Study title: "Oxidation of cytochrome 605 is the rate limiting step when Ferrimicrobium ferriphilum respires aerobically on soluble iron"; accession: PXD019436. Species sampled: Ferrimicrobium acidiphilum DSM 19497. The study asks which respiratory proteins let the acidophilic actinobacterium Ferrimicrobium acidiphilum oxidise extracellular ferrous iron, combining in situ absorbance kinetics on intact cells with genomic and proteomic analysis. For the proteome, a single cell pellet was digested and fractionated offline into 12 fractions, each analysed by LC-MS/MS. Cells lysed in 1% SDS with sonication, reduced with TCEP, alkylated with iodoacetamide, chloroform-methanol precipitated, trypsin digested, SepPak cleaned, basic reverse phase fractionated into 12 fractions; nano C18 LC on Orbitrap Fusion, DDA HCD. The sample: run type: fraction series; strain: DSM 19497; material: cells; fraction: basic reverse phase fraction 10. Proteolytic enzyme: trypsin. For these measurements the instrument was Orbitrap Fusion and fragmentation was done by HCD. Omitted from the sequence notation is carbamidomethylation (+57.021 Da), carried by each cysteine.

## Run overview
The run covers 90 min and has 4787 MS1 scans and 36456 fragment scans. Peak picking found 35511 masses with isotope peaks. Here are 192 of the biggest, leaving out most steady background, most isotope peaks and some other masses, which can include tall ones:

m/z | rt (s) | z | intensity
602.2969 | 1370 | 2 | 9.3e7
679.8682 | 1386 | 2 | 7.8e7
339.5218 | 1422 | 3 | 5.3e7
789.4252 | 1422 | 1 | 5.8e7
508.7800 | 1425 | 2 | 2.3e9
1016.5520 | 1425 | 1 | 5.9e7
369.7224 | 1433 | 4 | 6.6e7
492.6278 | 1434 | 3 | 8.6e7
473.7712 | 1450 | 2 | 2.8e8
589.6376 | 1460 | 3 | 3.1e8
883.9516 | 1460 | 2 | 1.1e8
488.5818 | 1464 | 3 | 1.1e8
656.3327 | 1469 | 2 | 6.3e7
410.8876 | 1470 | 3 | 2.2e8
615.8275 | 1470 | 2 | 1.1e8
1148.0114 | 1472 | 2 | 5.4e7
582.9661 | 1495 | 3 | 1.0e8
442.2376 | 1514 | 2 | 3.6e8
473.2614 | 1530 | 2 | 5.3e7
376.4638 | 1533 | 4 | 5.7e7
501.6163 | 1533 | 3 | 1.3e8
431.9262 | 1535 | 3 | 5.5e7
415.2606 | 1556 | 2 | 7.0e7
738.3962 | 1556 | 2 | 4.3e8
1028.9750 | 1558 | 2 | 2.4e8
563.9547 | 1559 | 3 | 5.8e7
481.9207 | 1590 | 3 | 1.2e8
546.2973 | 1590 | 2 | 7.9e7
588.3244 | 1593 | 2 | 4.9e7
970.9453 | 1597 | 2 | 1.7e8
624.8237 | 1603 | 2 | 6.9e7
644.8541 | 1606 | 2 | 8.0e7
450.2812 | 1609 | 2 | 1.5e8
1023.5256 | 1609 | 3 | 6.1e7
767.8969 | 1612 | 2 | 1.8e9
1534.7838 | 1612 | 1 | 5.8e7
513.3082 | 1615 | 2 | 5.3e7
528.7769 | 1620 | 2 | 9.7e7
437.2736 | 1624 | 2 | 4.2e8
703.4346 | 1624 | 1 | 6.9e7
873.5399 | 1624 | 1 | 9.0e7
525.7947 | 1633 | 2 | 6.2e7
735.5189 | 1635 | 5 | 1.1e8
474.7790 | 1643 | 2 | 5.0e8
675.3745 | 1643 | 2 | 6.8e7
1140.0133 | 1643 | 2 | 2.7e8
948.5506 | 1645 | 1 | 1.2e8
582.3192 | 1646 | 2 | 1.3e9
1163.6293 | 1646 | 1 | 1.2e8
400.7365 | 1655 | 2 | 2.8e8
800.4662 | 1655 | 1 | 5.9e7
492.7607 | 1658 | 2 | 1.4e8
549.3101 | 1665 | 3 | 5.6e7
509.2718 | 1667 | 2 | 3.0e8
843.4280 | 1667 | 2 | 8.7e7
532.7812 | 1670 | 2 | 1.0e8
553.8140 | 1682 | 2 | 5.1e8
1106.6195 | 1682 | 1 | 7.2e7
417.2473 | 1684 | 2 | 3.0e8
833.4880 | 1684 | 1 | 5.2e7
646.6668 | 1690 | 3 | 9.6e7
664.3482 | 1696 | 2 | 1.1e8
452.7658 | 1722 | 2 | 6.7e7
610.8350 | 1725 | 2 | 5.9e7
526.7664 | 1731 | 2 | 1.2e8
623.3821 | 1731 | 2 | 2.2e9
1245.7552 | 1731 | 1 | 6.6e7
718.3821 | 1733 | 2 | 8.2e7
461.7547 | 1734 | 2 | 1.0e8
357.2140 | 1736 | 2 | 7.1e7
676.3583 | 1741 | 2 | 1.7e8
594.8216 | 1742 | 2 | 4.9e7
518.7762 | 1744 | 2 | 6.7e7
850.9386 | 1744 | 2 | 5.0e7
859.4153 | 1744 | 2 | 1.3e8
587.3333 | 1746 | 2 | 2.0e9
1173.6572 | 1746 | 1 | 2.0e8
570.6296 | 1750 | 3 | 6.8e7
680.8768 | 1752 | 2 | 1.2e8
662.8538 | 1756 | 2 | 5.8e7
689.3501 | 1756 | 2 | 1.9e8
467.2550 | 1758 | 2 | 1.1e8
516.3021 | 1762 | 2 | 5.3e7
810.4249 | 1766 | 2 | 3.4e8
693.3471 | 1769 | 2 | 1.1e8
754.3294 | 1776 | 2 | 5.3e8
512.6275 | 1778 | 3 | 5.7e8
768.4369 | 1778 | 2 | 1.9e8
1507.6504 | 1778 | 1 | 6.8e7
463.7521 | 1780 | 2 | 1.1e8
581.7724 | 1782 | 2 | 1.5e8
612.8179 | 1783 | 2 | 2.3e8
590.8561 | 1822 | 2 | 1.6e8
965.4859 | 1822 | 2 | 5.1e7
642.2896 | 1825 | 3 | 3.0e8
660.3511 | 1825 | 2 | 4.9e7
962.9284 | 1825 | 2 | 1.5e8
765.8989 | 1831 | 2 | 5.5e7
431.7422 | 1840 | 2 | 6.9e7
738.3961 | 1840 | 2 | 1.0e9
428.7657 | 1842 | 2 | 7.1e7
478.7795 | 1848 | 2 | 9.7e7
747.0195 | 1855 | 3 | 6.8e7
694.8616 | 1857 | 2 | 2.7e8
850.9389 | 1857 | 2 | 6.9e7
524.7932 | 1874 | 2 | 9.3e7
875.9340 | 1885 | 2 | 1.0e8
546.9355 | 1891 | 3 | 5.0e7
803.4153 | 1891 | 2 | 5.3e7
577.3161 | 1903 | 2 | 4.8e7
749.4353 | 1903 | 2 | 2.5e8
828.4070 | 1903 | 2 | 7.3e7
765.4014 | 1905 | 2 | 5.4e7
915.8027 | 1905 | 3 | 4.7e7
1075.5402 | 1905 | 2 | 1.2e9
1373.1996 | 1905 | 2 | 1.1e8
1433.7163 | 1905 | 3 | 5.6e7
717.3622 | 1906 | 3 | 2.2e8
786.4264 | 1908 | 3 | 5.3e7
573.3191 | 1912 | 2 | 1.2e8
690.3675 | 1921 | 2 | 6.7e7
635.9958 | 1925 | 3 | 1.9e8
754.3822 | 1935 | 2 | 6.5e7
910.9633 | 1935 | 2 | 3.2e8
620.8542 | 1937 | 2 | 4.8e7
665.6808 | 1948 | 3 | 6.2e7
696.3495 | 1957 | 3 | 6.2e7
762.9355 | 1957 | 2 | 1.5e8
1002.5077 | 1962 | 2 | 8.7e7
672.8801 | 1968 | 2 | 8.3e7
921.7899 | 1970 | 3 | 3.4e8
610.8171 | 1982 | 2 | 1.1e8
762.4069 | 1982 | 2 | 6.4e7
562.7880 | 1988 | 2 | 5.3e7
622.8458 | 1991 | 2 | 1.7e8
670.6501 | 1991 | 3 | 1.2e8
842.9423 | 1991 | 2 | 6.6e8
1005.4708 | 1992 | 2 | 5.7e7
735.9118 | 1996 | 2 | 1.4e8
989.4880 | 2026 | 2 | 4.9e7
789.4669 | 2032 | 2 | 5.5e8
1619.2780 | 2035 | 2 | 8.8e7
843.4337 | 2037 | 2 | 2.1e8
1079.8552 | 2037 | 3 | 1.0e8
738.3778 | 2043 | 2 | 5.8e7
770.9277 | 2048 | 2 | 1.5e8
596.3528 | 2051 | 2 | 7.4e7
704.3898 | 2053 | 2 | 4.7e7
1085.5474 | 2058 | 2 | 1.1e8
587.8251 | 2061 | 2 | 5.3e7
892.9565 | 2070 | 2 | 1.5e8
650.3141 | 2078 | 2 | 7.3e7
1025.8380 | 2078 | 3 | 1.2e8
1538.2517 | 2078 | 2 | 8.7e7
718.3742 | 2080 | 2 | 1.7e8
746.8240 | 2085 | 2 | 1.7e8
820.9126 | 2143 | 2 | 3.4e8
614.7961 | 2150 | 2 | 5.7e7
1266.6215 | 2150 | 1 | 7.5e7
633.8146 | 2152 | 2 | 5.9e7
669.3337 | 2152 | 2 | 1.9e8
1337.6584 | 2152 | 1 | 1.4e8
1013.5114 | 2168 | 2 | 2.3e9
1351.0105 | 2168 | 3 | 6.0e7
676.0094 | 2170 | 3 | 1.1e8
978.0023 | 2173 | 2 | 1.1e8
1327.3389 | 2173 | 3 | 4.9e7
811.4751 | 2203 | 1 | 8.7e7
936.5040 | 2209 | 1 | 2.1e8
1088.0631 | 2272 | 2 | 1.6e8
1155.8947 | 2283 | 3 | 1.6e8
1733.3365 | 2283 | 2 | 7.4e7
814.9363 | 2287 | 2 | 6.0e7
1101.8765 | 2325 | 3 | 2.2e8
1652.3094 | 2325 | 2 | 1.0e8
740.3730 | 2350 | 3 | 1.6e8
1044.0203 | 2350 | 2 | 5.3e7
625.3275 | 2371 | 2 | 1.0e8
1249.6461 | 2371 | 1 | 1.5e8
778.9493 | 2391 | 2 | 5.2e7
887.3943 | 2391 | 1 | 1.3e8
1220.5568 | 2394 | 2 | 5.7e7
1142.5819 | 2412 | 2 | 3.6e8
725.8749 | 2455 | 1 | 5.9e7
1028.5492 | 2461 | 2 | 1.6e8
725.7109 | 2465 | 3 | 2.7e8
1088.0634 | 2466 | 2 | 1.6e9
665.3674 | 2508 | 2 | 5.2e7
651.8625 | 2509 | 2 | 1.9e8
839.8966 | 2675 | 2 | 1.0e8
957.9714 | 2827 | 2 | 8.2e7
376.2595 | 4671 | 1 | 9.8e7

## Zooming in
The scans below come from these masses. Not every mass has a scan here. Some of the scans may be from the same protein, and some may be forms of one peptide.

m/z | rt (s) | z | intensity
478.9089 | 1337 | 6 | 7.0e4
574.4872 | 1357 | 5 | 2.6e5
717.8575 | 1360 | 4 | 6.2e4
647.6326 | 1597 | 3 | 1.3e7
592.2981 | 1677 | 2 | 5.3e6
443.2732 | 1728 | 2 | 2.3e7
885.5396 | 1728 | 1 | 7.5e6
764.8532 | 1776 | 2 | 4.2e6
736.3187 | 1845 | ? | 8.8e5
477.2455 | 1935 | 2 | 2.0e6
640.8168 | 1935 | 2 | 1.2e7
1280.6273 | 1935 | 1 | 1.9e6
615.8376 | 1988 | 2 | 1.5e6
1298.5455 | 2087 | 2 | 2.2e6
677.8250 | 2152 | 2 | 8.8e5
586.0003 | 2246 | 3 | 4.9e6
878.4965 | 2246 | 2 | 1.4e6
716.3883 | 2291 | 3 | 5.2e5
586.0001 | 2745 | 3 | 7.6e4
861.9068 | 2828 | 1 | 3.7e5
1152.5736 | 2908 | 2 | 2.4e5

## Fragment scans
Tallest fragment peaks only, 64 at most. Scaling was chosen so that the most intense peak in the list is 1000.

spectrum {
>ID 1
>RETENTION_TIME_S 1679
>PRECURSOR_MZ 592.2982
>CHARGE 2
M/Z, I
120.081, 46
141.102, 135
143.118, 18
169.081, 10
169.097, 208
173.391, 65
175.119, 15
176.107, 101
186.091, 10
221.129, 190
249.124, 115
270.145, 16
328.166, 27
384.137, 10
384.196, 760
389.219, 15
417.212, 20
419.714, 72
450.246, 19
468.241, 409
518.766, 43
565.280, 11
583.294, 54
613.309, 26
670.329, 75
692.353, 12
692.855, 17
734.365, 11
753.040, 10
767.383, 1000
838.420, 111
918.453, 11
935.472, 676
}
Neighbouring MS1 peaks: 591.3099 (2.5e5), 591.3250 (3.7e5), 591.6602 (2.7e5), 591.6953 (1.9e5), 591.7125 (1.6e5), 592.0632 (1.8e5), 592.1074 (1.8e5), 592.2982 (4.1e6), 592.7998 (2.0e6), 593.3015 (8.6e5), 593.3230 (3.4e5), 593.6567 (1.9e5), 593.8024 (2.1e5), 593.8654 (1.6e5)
Ranked matches: {"FTPAPGYFQR": "high, 99%"}
Protein: L-lysine--8-amino-7-oxononanoate transaminase (bioK1, A0A0D8FYE0)
Annotated peaks:
767.383,y(6)
384.196,y(6)²⁺
935.472,y(8)
468.241,y(8)²⁺
169.097,int(PA)
221.129,a(2)
141.102,int(PA-CO)
249.124,b(2)
838.420,y(7)
670.329,y(5)
419.714,y(7)²⁺
583.294,parent-H2O²⁺
120.081,imm. F
518.766,y(9)²⁺
328.166,b(3)-H2O
613.309,y(4)
417.212,b(4)
450.246,y(3)
270.145,int(TPA)
389.219,a(4)
175.119,y(1)
918.453,y(8)-NH3

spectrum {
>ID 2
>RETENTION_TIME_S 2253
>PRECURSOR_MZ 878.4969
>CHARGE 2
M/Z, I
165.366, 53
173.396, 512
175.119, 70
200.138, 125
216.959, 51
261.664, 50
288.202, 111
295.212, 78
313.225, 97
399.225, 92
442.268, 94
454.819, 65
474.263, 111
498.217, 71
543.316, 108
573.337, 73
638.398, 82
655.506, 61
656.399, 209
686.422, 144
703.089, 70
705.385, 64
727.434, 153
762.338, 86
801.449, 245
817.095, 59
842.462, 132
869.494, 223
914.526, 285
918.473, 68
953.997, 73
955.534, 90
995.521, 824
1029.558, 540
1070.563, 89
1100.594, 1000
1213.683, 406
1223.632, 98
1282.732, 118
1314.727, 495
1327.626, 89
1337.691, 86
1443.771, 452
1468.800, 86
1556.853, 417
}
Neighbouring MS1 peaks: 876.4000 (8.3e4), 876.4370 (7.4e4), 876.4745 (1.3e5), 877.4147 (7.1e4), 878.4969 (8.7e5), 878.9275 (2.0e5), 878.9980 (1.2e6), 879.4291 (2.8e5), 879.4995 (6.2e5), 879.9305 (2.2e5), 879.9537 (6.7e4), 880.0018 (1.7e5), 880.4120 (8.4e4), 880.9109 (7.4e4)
Ranked matches: {"AKLETLADLDIVGEIR": "high, 99%"}
Protein: L-lysine--8-amino-7-oxononanoate transaminase (bioK1, A0A0D8FYE0)
Annotated peaks:
1100.594,y(10)
1029.558,y(9)
1314.727,y(12)
1443.771,y(13)
1556.853,y(14)
1213.683,y(11)
914.526,y(8)
801.449,y(7)
869.494,parent-H2O²⁺
656.399,b(6)
727.434,b(7)
686.422,y(6)
842.462,b(8)
200.138,b(2)
1282.732,b(12)
288.202,y(2)
474.263,y(4)
543.316,b(5)
313.225,b(3)
442.268,b(4)
399.225,int(IVGE)
955.534,b(9)
1070.563,b(10)
1468.800,b(14)
638.398,b(6)-H2O
295.212,b(3)-H2O
573.337,y(5)
175.119,y(1)

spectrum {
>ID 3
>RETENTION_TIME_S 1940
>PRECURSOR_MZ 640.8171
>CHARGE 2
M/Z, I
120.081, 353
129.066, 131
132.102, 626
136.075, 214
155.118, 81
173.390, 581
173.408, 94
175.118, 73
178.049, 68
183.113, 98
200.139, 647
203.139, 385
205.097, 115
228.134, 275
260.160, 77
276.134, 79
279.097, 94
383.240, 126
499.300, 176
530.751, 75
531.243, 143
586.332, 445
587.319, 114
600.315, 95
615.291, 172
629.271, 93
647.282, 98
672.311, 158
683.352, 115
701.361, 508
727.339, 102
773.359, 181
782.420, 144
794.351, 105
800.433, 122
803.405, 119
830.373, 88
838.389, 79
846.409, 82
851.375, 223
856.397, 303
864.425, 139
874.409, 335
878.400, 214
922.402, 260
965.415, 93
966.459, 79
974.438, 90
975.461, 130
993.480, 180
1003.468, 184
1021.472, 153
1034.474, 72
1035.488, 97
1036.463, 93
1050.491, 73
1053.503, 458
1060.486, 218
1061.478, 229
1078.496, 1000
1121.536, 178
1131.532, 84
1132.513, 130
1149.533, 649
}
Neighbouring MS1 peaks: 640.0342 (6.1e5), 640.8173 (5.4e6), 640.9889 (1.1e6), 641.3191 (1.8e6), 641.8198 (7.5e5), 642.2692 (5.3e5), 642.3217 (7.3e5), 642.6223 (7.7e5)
Ranked matches: {"NLSYHGTTFGAL": "high, 99%"}
Protein: L-lysine--8-amino-7-oxononanoate transaminase (bioK1, A0A0D8FYE0)
Annotated peaks:
1078.496,b(10)
1149.533,b(11)
200.139,a(2)
132.102,y(1)
1053.503,y(10)
203.139,y(2)
120.081,imm. F
874.409,b(8)
856.397,b(8)-H2O
228.134,b(2)
1061.478,b(10)-NH3
1060.486,b(10)-H2O
136.075,imm. Y
1003.468,b(9)-H2O
773.359,b(7)
993.480,a(9)
1121.536,a(11)
615.291,b(5)
672.311,b(6)
1021.472,b(9)
531.243,b(10)-NH3²⁺
129.066,int(GA)
1132.513,b(11)-NH3
803.405,y(8)
205.097,int(FG)
1035.488,y(10)-H2O
1131.532,b(11)-H2O
846.409,a(8)
276.134,int(FGA)
966.459,y(9)
260.160,y(3)
530.751,b(10)-H2O²⁺

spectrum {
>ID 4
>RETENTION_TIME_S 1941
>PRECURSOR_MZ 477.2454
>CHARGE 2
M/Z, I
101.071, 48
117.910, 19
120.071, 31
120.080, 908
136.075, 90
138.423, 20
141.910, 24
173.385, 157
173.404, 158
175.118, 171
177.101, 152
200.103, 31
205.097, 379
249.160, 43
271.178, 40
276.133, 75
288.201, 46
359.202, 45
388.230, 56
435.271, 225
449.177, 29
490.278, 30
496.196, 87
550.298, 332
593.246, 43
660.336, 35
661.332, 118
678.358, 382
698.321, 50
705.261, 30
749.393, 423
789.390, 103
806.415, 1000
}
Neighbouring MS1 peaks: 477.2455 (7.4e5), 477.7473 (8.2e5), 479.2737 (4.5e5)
Ranked matches: {"FGAQDFLR": "high, 99%"}
Protein: AFG1-like ATPase (FEAC_00760, A0A0D8FYH3)
Annotated peaks:
806.415,y(7)
120.080,imm. F
749.393,y(6)
678.358,y(5)
205.097,b(2)
550.298,y(4)
435.271,y(3)
175.118,y(1)
177.101,a(2)
661.332,y(5)-NH3
789.390,y(7)-NH3
276.133,b(3)
101.071,imm. Q
288.201,y(2)
271.178,y(2)-NH3
200.103,int(AQ)

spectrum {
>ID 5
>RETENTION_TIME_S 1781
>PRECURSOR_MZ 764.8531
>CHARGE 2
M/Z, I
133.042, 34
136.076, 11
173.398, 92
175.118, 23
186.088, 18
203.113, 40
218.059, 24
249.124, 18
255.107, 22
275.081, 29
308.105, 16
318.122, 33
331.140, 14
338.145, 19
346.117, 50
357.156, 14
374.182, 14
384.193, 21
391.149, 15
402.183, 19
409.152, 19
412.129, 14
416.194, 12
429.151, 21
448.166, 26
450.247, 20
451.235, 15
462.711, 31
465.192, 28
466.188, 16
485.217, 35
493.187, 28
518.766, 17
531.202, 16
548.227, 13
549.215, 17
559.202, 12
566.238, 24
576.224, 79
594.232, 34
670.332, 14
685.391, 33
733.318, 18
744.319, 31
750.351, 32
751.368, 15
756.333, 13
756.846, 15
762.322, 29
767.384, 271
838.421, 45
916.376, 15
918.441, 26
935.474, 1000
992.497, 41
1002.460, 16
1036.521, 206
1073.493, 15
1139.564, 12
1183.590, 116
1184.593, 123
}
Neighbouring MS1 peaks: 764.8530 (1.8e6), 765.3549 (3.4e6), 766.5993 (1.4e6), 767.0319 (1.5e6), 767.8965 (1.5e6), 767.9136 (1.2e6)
Against scan 1, the neutral mass is about 345.11 Da heavier. The peaks in common include scan 1's y(1), y(3), y(5), y(6), y(7), y(8) and y(9)²⁺. Moved by the same mass: scan 1's b(2) to 594.232 (b(6) here), b(4) to 762.322 (b(8) here).
Ranked matches: {"AGGCFTPAPGYFQR": "high, 99%"}
Protein: L-lysine--8-amino-7-oxononanoate transaminase (bioK1, A0A0D8FYE0)
Annotated peaks:
935.474,y(8)
767.384,y(6)
1036.521,y(9)
1184.593,y(10)+i
1183.590,y(10)
576.224,b(6)-H2O
346.117,b(4)
838.421,y(7)
594.232,b(6)
133.042,imm. C(cam)
318.122,a(4)
750.351,y(6)-NH3
744.319,b(8)-H2O
762.322,b(8)
275.081,int(GGC)
465.192,a(5)
493.187,b(5)
918.441,y(8)-NH3
566.238,a(6)
218.059,int(GC)
175.118,y(1)
450.247,y(3)
409.152,int(CFT)
249.124,int(FT)
186.088,b(3)
518.766,y(9)²⁺
308.105,int(CF)
670.332,y(5)
136.076,imm. Y

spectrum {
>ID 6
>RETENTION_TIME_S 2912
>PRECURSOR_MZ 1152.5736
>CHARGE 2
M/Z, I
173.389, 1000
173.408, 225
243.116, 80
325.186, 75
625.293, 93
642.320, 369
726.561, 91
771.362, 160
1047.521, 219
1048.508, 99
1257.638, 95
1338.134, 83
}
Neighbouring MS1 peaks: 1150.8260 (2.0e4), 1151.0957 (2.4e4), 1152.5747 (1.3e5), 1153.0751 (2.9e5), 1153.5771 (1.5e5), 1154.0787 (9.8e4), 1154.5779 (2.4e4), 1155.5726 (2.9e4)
Ranked matches: {"IEFEGPETIAAVYLEPVQNAGG": "low, 60%"}
Protein: L-lysine--8-amino-7-oxononanoate transaminase (bioK1, A0A0D8FYE0), if the peptide is right
Annotated peaks:
642.320,y(7)
1047.521,y(10)
771.362,y(8)
1257.638,b(12)
625.293,y(7)-NH3
325.186,int(PVQ)

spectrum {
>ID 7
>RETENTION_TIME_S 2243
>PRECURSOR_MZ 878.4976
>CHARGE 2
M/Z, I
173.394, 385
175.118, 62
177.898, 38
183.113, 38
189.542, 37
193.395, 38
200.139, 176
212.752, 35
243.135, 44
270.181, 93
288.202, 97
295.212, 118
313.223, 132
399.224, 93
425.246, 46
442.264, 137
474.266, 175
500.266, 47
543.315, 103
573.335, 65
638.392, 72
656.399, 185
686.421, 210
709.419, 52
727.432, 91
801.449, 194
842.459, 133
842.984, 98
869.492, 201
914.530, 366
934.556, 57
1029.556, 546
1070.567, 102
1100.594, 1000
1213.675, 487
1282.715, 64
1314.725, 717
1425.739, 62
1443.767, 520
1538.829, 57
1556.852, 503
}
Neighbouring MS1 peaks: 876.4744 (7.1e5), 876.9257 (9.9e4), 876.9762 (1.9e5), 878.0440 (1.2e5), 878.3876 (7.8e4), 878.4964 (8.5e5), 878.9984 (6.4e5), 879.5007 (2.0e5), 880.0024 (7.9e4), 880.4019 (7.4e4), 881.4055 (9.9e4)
Same precursor as scan 2 and at about the same time. Recurring here: scan 2's y(7), y(8), y(9), y(10), y(11), y(12), y(13) and y(14).
Ranked matches: {"AKLETLADLDIVGEIR": "high, 99%"}
Protein: L-lysine--8-amino-7-oxononanoate transaminase (bioK1, A0A0D8FYE0)
Annotated peaks:
1100.594,y(10)
1314.725,y(12)
1029.556,y(9)
1443.767,y(13)
1556.852,y(14)
1213.675,y(11)
914.530,y(8)
686.421,y(6)
869.492,parent-H2O²⁺
801.449,y(7)
656.399,b(6)
200.139,b(2)
474.266,y(4)
442.264,b(4)
842.459,b(8)
313.223,b(3)
295.212,b(3)-H2O
543.315,b(5)
1070.567,b(10)
842.984,y(15)²⁺
288.202,y(2)
399.224,int(IVGE)
270.181,int(IVG)
727.432,b(7)
638.392,b(6)-H2O
573.335,y(5)
1282.715,b(12)
175.118,y(1)
1425.739,y(13)-H2O
1538.829,y(14)-H2O
709.419,b(7)-H2O
425.246,b(4)-NH3
243.135,int(LE)
183.113,b(2)-NH3

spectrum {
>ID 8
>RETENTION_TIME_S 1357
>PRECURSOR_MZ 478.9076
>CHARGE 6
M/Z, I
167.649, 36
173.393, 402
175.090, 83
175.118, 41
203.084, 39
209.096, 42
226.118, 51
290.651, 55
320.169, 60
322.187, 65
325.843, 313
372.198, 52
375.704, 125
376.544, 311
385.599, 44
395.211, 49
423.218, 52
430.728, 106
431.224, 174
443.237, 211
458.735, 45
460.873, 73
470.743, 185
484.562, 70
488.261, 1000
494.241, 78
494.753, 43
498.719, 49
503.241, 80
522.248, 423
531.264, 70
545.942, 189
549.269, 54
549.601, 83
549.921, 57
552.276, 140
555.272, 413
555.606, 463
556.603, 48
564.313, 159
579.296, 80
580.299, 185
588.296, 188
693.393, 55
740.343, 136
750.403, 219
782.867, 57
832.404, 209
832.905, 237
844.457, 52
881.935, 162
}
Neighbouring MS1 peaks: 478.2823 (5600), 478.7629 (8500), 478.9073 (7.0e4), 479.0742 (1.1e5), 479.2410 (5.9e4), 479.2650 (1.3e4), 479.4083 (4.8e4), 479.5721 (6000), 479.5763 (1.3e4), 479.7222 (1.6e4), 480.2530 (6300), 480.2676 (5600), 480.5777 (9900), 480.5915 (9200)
Ranked matches: {"IAHLTHDGAADNPGHGVVMPQGIHGGPGR": "fairly high, 90%"}
Protein: 3,4-dehydroadipyl-CoA semialdehyde dehydrogenase (boxD, A0A0D8FS84)
Annotated peaks:
488.261,y(10)²⁺
555.606,b(17)³⁺+i
522.248,b(16)³⁺
555.272,b(17)³⁺
325.843,y(10)³⁺
832.905,b(17)²⁺+i
750.403,y(8)
443.237,y(5)
832.404,b(17)²⁺
588.296,b(18)³⁺
580.299,y(6)
431.224,y(9)-NH3²⁺
881.935,b(18)²⁺
375.704,y(8)²⁺
503.241,b(15)³⁺
322.187,b(3)
782.867,b(16)²⁺
290.651,y(6)²⁺
423.218,b(8)²⁺
226.118,int(PQ)
458.735,b(9)²⁺
175.118,y(1)

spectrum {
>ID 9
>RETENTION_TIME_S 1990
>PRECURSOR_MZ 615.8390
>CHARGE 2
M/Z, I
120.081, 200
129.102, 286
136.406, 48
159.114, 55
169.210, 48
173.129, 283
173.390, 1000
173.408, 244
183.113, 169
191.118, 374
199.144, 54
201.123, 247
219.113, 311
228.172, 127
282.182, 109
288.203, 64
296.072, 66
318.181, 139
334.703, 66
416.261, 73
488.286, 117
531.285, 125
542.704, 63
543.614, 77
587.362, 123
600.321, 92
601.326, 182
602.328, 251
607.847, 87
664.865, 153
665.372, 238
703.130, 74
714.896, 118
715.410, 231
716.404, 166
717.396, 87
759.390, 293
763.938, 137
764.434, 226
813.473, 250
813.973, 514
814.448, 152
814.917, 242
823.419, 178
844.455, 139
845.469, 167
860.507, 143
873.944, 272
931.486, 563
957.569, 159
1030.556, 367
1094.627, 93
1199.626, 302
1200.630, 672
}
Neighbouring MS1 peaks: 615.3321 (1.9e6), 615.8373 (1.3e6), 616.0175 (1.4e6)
Ranked matches: {"VTVSELADQLR": "high, 99%"}
Protein: MarR family protein (FEAC_01710, A0A0D8FYL0)
Annotated peaks:
931.486,y(8)
1030.556,y(9)
173.129,a(2)
602.328,y(5)
201.123,b(2)
715.410,y(6)
183.113,b(2)-H2O
844.455,y(7)
531.285,y(4)
282.182,b(3)-H2O
416.261,y(3)
288.203,y(2)

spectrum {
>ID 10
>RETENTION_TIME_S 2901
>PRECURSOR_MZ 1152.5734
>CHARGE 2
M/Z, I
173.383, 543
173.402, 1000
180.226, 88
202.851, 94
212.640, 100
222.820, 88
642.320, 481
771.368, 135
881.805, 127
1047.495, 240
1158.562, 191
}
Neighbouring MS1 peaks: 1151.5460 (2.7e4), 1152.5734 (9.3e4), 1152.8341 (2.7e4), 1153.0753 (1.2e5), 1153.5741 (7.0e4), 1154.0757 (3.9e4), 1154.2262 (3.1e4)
Ranked matches: {"IEFEGPETIAAVYLEPVQNAGG": "low, 60%"}
Protein: L-lysine--8-amino-7-oxononanoate transaminase (bioK1, A0A0D8FYE0), if the peptide is right
Annotated peaks:
642.320,y(7)
1047.495,y(10)
1158.562,b(11)
771.368,y(8)

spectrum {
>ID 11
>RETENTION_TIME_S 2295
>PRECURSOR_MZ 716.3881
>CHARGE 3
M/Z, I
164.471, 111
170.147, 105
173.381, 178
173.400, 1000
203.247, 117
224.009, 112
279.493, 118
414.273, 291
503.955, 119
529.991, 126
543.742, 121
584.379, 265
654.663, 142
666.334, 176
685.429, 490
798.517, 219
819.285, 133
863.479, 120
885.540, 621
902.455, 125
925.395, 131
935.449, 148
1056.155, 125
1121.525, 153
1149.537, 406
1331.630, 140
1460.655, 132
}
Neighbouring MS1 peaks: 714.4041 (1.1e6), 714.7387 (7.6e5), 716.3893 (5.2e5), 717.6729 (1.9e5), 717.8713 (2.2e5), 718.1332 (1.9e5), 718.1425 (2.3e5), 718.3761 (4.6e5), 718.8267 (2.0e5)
Ranked matches: {"NLSYHGTTFGALSLTGLPGIK": "fairly high, 90%"}
Protein: L-lysine--8-amino-7-oxononanoate transaminase (bioK1, A0A0D8FYE0)
Annotated peaks:
885.540,y(9)
685.429,y(7)
1149.537,b(11)
414.273,y(4)
584.379,y(6)
798.517,y(8)
666.334,b(13)-H2O²⁺
1331.630,b(13)-H2O

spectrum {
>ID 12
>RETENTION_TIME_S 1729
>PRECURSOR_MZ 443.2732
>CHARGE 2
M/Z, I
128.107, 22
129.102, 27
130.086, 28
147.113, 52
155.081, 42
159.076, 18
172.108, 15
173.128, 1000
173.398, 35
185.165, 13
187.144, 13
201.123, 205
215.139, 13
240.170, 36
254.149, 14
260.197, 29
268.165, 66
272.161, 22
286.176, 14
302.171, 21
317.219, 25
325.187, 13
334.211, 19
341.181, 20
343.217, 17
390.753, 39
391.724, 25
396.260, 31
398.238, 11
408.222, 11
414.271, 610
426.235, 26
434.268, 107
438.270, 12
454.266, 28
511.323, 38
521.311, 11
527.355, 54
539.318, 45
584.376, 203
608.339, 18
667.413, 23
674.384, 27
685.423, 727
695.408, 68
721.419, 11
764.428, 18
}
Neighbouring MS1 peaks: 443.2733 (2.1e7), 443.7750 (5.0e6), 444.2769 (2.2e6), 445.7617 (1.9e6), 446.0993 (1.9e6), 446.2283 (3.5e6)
Against scan 11, the neutral mass is about 1261.61 Da lighter. Recurring here: scan 11's y(4), y(6) and y(7).
Ranked matches: {"SLTGLPGIK": "high, 99%"}
Protein: L-lysine--8-amino-7-oxononanoate transaminase (bioK1, A0A0D8FYE0)
Annotated peaks:
173.128,a(2)
685.423,y(7)
414.271,y(4)
201.123,b(2)
584.376,y(6)
434.268,parent-H2O²⁺
268.165,int(GLP)
527.355,y(5)
147.113,y(1)
155.081,int(PG)
390.753,y(8)-H2O²⁺
396.260,y(4)-H2O
260.197,y(2)
454.266,b(5)-H2O
130.086,y(1)-NH3
129.102,y(1)-H2O
317.219,y(3)
667.413,y(7)-H2O
272.161,int(LTG)
302.171,b(3)
341.181,b(4)-H2O
334.211,y(7)-H2O²⁺
159.076,int(TG)
608.339,b(7)-H2O
343.217,y(7)²⁺
254.149,int(LTG-H2O)
215.139,int(LT)
325.187,int(GLPG)
187.144,int(LT-CO)
721.419,b(8)-H2O

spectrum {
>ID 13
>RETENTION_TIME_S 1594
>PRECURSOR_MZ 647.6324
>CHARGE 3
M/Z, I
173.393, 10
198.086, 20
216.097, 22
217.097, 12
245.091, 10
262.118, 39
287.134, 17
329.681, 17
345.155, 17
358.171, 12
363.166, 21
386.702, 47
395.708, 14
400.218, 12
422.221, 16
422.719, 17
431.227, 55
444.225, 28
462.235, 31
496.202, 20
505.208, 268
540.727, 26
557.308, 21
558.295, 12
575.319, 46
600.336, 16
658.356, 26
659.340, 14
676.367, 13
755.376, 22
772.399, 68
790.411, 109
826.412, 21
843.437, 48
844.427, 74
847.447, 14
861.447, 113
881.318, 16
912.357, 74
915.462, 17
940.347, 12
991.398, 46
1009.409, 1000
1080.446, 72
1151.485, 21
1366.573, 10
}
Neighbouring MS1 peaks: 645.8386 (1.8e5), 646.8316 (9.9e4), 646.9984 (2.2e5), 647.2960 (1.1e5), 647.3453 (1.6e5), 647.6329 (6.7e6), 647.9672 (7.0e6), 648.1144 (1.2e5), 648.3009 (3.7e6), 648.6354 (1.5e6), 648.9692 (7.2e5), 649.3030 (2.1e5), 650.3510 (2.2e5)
Ranked matches: unknown

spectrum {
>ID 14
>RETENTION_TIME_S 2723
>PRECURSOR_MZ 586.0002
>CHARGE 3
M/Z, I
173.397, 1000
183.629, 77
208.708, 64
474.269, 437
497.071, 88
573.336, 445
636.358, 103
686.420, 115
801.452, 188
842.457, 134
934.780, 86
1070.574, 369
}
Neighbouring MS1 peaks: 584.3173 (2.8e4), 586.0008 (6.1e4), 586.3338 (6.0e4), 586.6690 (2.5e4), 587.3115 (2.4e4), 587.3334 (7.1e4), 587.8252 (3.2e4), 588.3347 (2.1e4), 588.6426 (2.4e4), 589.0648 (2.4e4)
Same neutral mass as scan 2, at another charge, but 8 min later. The peaks in common include scan 2's b(8), b(10), y(4), y(5), y(6) and y(7).
Ranked matches: {"AKLETLADLDIVGEIR": "fairly high, 90%"}
Protein: L-lysine--8-amino-7-oxononanoate transaminase (bioK1, A0A0D8FYE0)
Annotated peaks:
573.336,y(5)
474.269,y(4)
1070.574,b(10)
801.452,y(7)
842.457,b(8)
686.420,y(6)

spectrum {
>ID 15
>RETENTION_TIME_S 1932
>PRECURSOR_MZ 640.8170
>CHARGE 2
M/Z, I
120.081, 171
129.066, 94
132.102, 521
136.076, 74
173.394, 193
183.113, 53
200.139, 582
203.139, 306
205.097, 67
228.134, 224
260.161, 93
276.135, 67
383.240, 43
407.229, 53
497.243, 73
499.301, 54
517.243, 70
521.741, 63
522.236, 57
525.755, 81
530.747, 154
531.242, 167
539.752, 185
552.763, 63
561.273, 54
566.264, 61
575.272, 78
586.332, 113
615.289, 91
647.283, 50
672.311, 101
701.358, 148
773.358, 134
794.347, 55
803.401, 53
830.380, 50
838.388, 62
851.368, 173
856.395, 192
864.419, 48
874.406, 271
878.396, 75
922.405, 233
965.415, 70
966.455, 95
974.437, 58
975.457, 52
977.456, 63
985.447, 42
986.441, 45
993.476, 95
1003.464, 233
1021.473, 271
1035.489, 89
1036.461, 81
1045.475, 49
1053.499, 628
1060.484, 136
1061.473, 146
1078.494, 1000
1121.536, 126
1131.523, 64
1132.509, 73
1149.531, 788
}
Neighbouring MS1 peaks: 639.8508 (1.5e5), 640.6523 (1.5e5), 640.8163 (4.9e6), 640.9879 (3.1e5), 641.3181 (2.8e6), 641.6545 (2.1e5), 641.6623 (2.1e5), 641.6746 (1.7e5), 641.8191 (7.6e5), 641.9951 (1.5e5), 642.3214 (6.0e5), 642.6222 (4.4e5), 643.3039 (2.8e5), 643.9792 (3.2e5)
The same precursor as scan 3 and at about the same time. The peaks in common include that scan's b(9), b(10), b(11), y(1), y(2), y(3), y(8) and y(10).
Ranked matches: {"NLSYHGTTFGAL": "high, 99%"}
Protein: L-lysine--8-amino-7-oxononanoate transaminase (bioK1, A0A0D8FYE0)
Annotated peaks:
1078.494,b(10)
1149.531,b(11)
1053.499,y(10)
200.139,a(2)
132.102,y(1)
203.139,y(2)
874.406,b(8)
1021.473,b(9)
1003.464,b(9)-H2O
228.134,b(2)
856.395,b(8)-H2O
539.752,b(10)²⁺
120.081,imm. F
531.242,b(10)-NH3²⁺
530.747,b(10)-H2O²⁺
1061.473,b(10)-NH3
1060.484,b(10)-H2O
773.358,b(7)
1121.536,a(11)
672.311,b(6)
993.476,a(9)
129.066,int(GA)
260.161,y(3)
615.289,b(5)
1035.489,y(10)-H2O
575.272,b(11)²⁺
136.076,imm. Y
1132.509,b(11)-NH3
276.135,int(FGA)
205.097,int(FG)
1131.523,b(11)-H2O
566.264,b(11)-H2O²⁺
407.229,y(4)
803.401,y(8)

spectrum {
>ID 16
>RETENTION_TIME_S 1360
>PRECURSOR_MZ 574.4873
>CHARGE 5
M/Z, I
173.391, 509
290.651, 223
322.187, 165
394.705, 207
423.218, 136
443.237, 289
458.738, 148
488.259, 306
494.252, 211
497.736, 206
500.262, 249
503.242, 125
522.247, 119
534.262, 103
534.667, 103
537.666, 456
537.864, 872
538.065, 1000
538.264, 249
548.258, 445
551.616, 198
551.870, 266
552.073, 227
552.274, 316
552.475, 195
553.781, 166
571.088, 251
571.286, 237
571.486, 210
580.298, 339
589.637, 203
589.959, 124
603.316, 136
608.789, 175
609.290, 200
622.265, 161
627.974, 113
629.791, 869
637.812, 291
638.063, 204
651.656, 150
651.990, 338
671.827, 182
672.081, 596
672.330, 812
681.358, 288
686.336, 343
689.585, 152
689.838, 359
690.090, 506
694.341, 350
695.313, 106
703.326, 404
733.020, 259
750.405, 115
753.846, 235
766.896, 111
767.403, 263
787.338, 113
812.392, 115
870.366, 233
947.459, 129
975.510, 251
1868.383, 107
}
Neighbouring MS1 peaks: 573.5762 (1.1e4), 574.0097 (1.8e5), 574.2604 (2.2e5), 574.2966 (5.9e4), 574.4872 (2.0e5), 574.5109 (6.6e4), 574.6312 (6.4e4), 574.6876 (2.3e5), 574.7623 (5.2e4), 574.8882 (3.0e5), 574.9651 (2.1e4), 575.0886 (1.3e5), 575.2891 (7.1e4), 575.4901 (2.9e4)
The same neutral mass as scan 8, at another charge and at about the same time. Shared peaks include that scan's b(9)²⁺, b(15)³⁺, b(16)³⁺, y(5), y(6), y(6)²⁺, y(8) and y(10)²⁺.
Ranked matches: {"IAHLTHDGAADNPGHGVVMPQGIHGGPGR": "high, 99%"}
Protein: 3,4-dehydroadipyl-CoA semialdehyde dehydrogenase (boxD, A0A0D8FS84)
Annotated peaks:
538.065,y(27)⁵⁺+2i
537.864,y(27)⁵⁺+i
537.666,y(27)⁵⁺
694.341,y(22)³⁺
580.298,y(6)
651.990,y(20)³⁺+i
552.274,y(28)⁵⁺+2i
488.259,y(10)²⁺
443.237,y(5)
681.358,y(14)²⁺
551.870,y(28)⁵⁺
571.088,parent-NH3⁵⁺
975.510,y(10)
500.262,y(15)³⁺
538.264,y(27)⁵⁺+3i
571.286,parent-NH3⁵⁺+i
552.073,y(28)⁵⁺+i
290.651,y(6)²⁺
494.252,b(10)²⁺
571.486,parent-NH3⁵⁺+2i
394.705,b(7)²⁺
589.637,y(18)³⁺
609.290,b(12)²⁺+i
551.616,y(17)³⁺
552.475,y(28)⁵⁺+3i
608.789,b(12)²⁺
553.781,y(11)²⁺
322.187,b(3)
651.656,y(20)³⁺
458.738,b(9)²⁺
603.316,y(12)²⁺
423.218,b(8)²⁺
947.459,b(19)²⁺
503.242,b(15)³⁺
522.247,b(16)³⁺
750.405,y(8)
627.974,y(19)³⁺

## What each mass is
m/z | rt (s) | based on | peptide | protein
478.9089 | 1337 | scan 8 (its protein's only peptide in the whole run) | IAHLTHDGAADNPGHGVVMPQGIHGGPGR | boxD (rests on one peptide)
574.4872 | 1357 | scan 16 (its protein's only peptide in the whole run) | IAHLTHDGAADNPGHGVVMPQGIHGGPGR | boxD (rests on one peptide)
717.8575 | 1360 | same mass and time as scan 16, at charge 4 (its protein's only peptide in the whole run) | IAHLTHDGAADNPGHGVVMPQGIHGGPGR | boxD (rests on one peptide)
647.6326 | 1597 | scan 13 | unknown | -
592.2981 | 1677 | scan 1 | FTPAPGYFQR | bioK1
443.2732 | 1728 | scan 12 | SLTGLPGIK | bioK1
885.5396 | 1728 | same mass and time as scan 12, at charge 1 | SLTGLPGIK | bioK1
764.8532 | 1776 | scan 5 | AGGCFTPAPGYFQR | bioK1
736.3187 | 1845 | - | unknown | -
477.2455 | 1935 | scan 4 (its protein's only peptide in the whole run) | FGAQDFLR | AFG1-like ATPase (A0A0D8FYH3) (rests on one peptide)
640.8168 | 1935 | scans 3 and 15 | NLSYHGTTFGAL | bioK1
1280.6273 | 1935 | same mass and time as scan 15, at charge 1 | NLSYHGTTFGAL | bioK1
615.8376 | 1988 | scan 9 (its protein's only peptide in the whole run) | VTVSELADQLR | MarR family protein (A0A0D8FYL0) (rests on one peptide)
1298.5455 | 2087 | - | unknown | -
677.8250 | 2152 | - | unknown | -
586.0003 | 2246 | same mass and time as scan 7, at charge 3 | AKLETLADLDIVGEIR | bioK1
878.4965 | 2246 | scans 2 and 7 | AKLETLADLDIVGEIR | bioK1
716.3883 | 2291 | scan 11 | NLSYHGTTFGALSLTGLPGIK | bioK1
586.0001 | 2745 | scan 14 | AKLETLADLDIVGEIR | bioK1
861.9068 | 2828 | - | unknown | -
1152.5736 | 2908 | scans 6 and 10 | IEFEGPETIAAVYLEPVQNAGG (uncertain) | bioK1, if the peptide is right

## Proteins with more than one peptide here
- Scans 1, 2, 3, 5, 7, 11, 12, 14 and 15: 6 peptides of L-lysine--8-amino-7-oxononanoate transaminase (bioK1, A0A0D8FYE0). These scans cover residues 145-165, 226-239 and 353-368 of its 453 residues. Scans 6 and 10 may belong here too.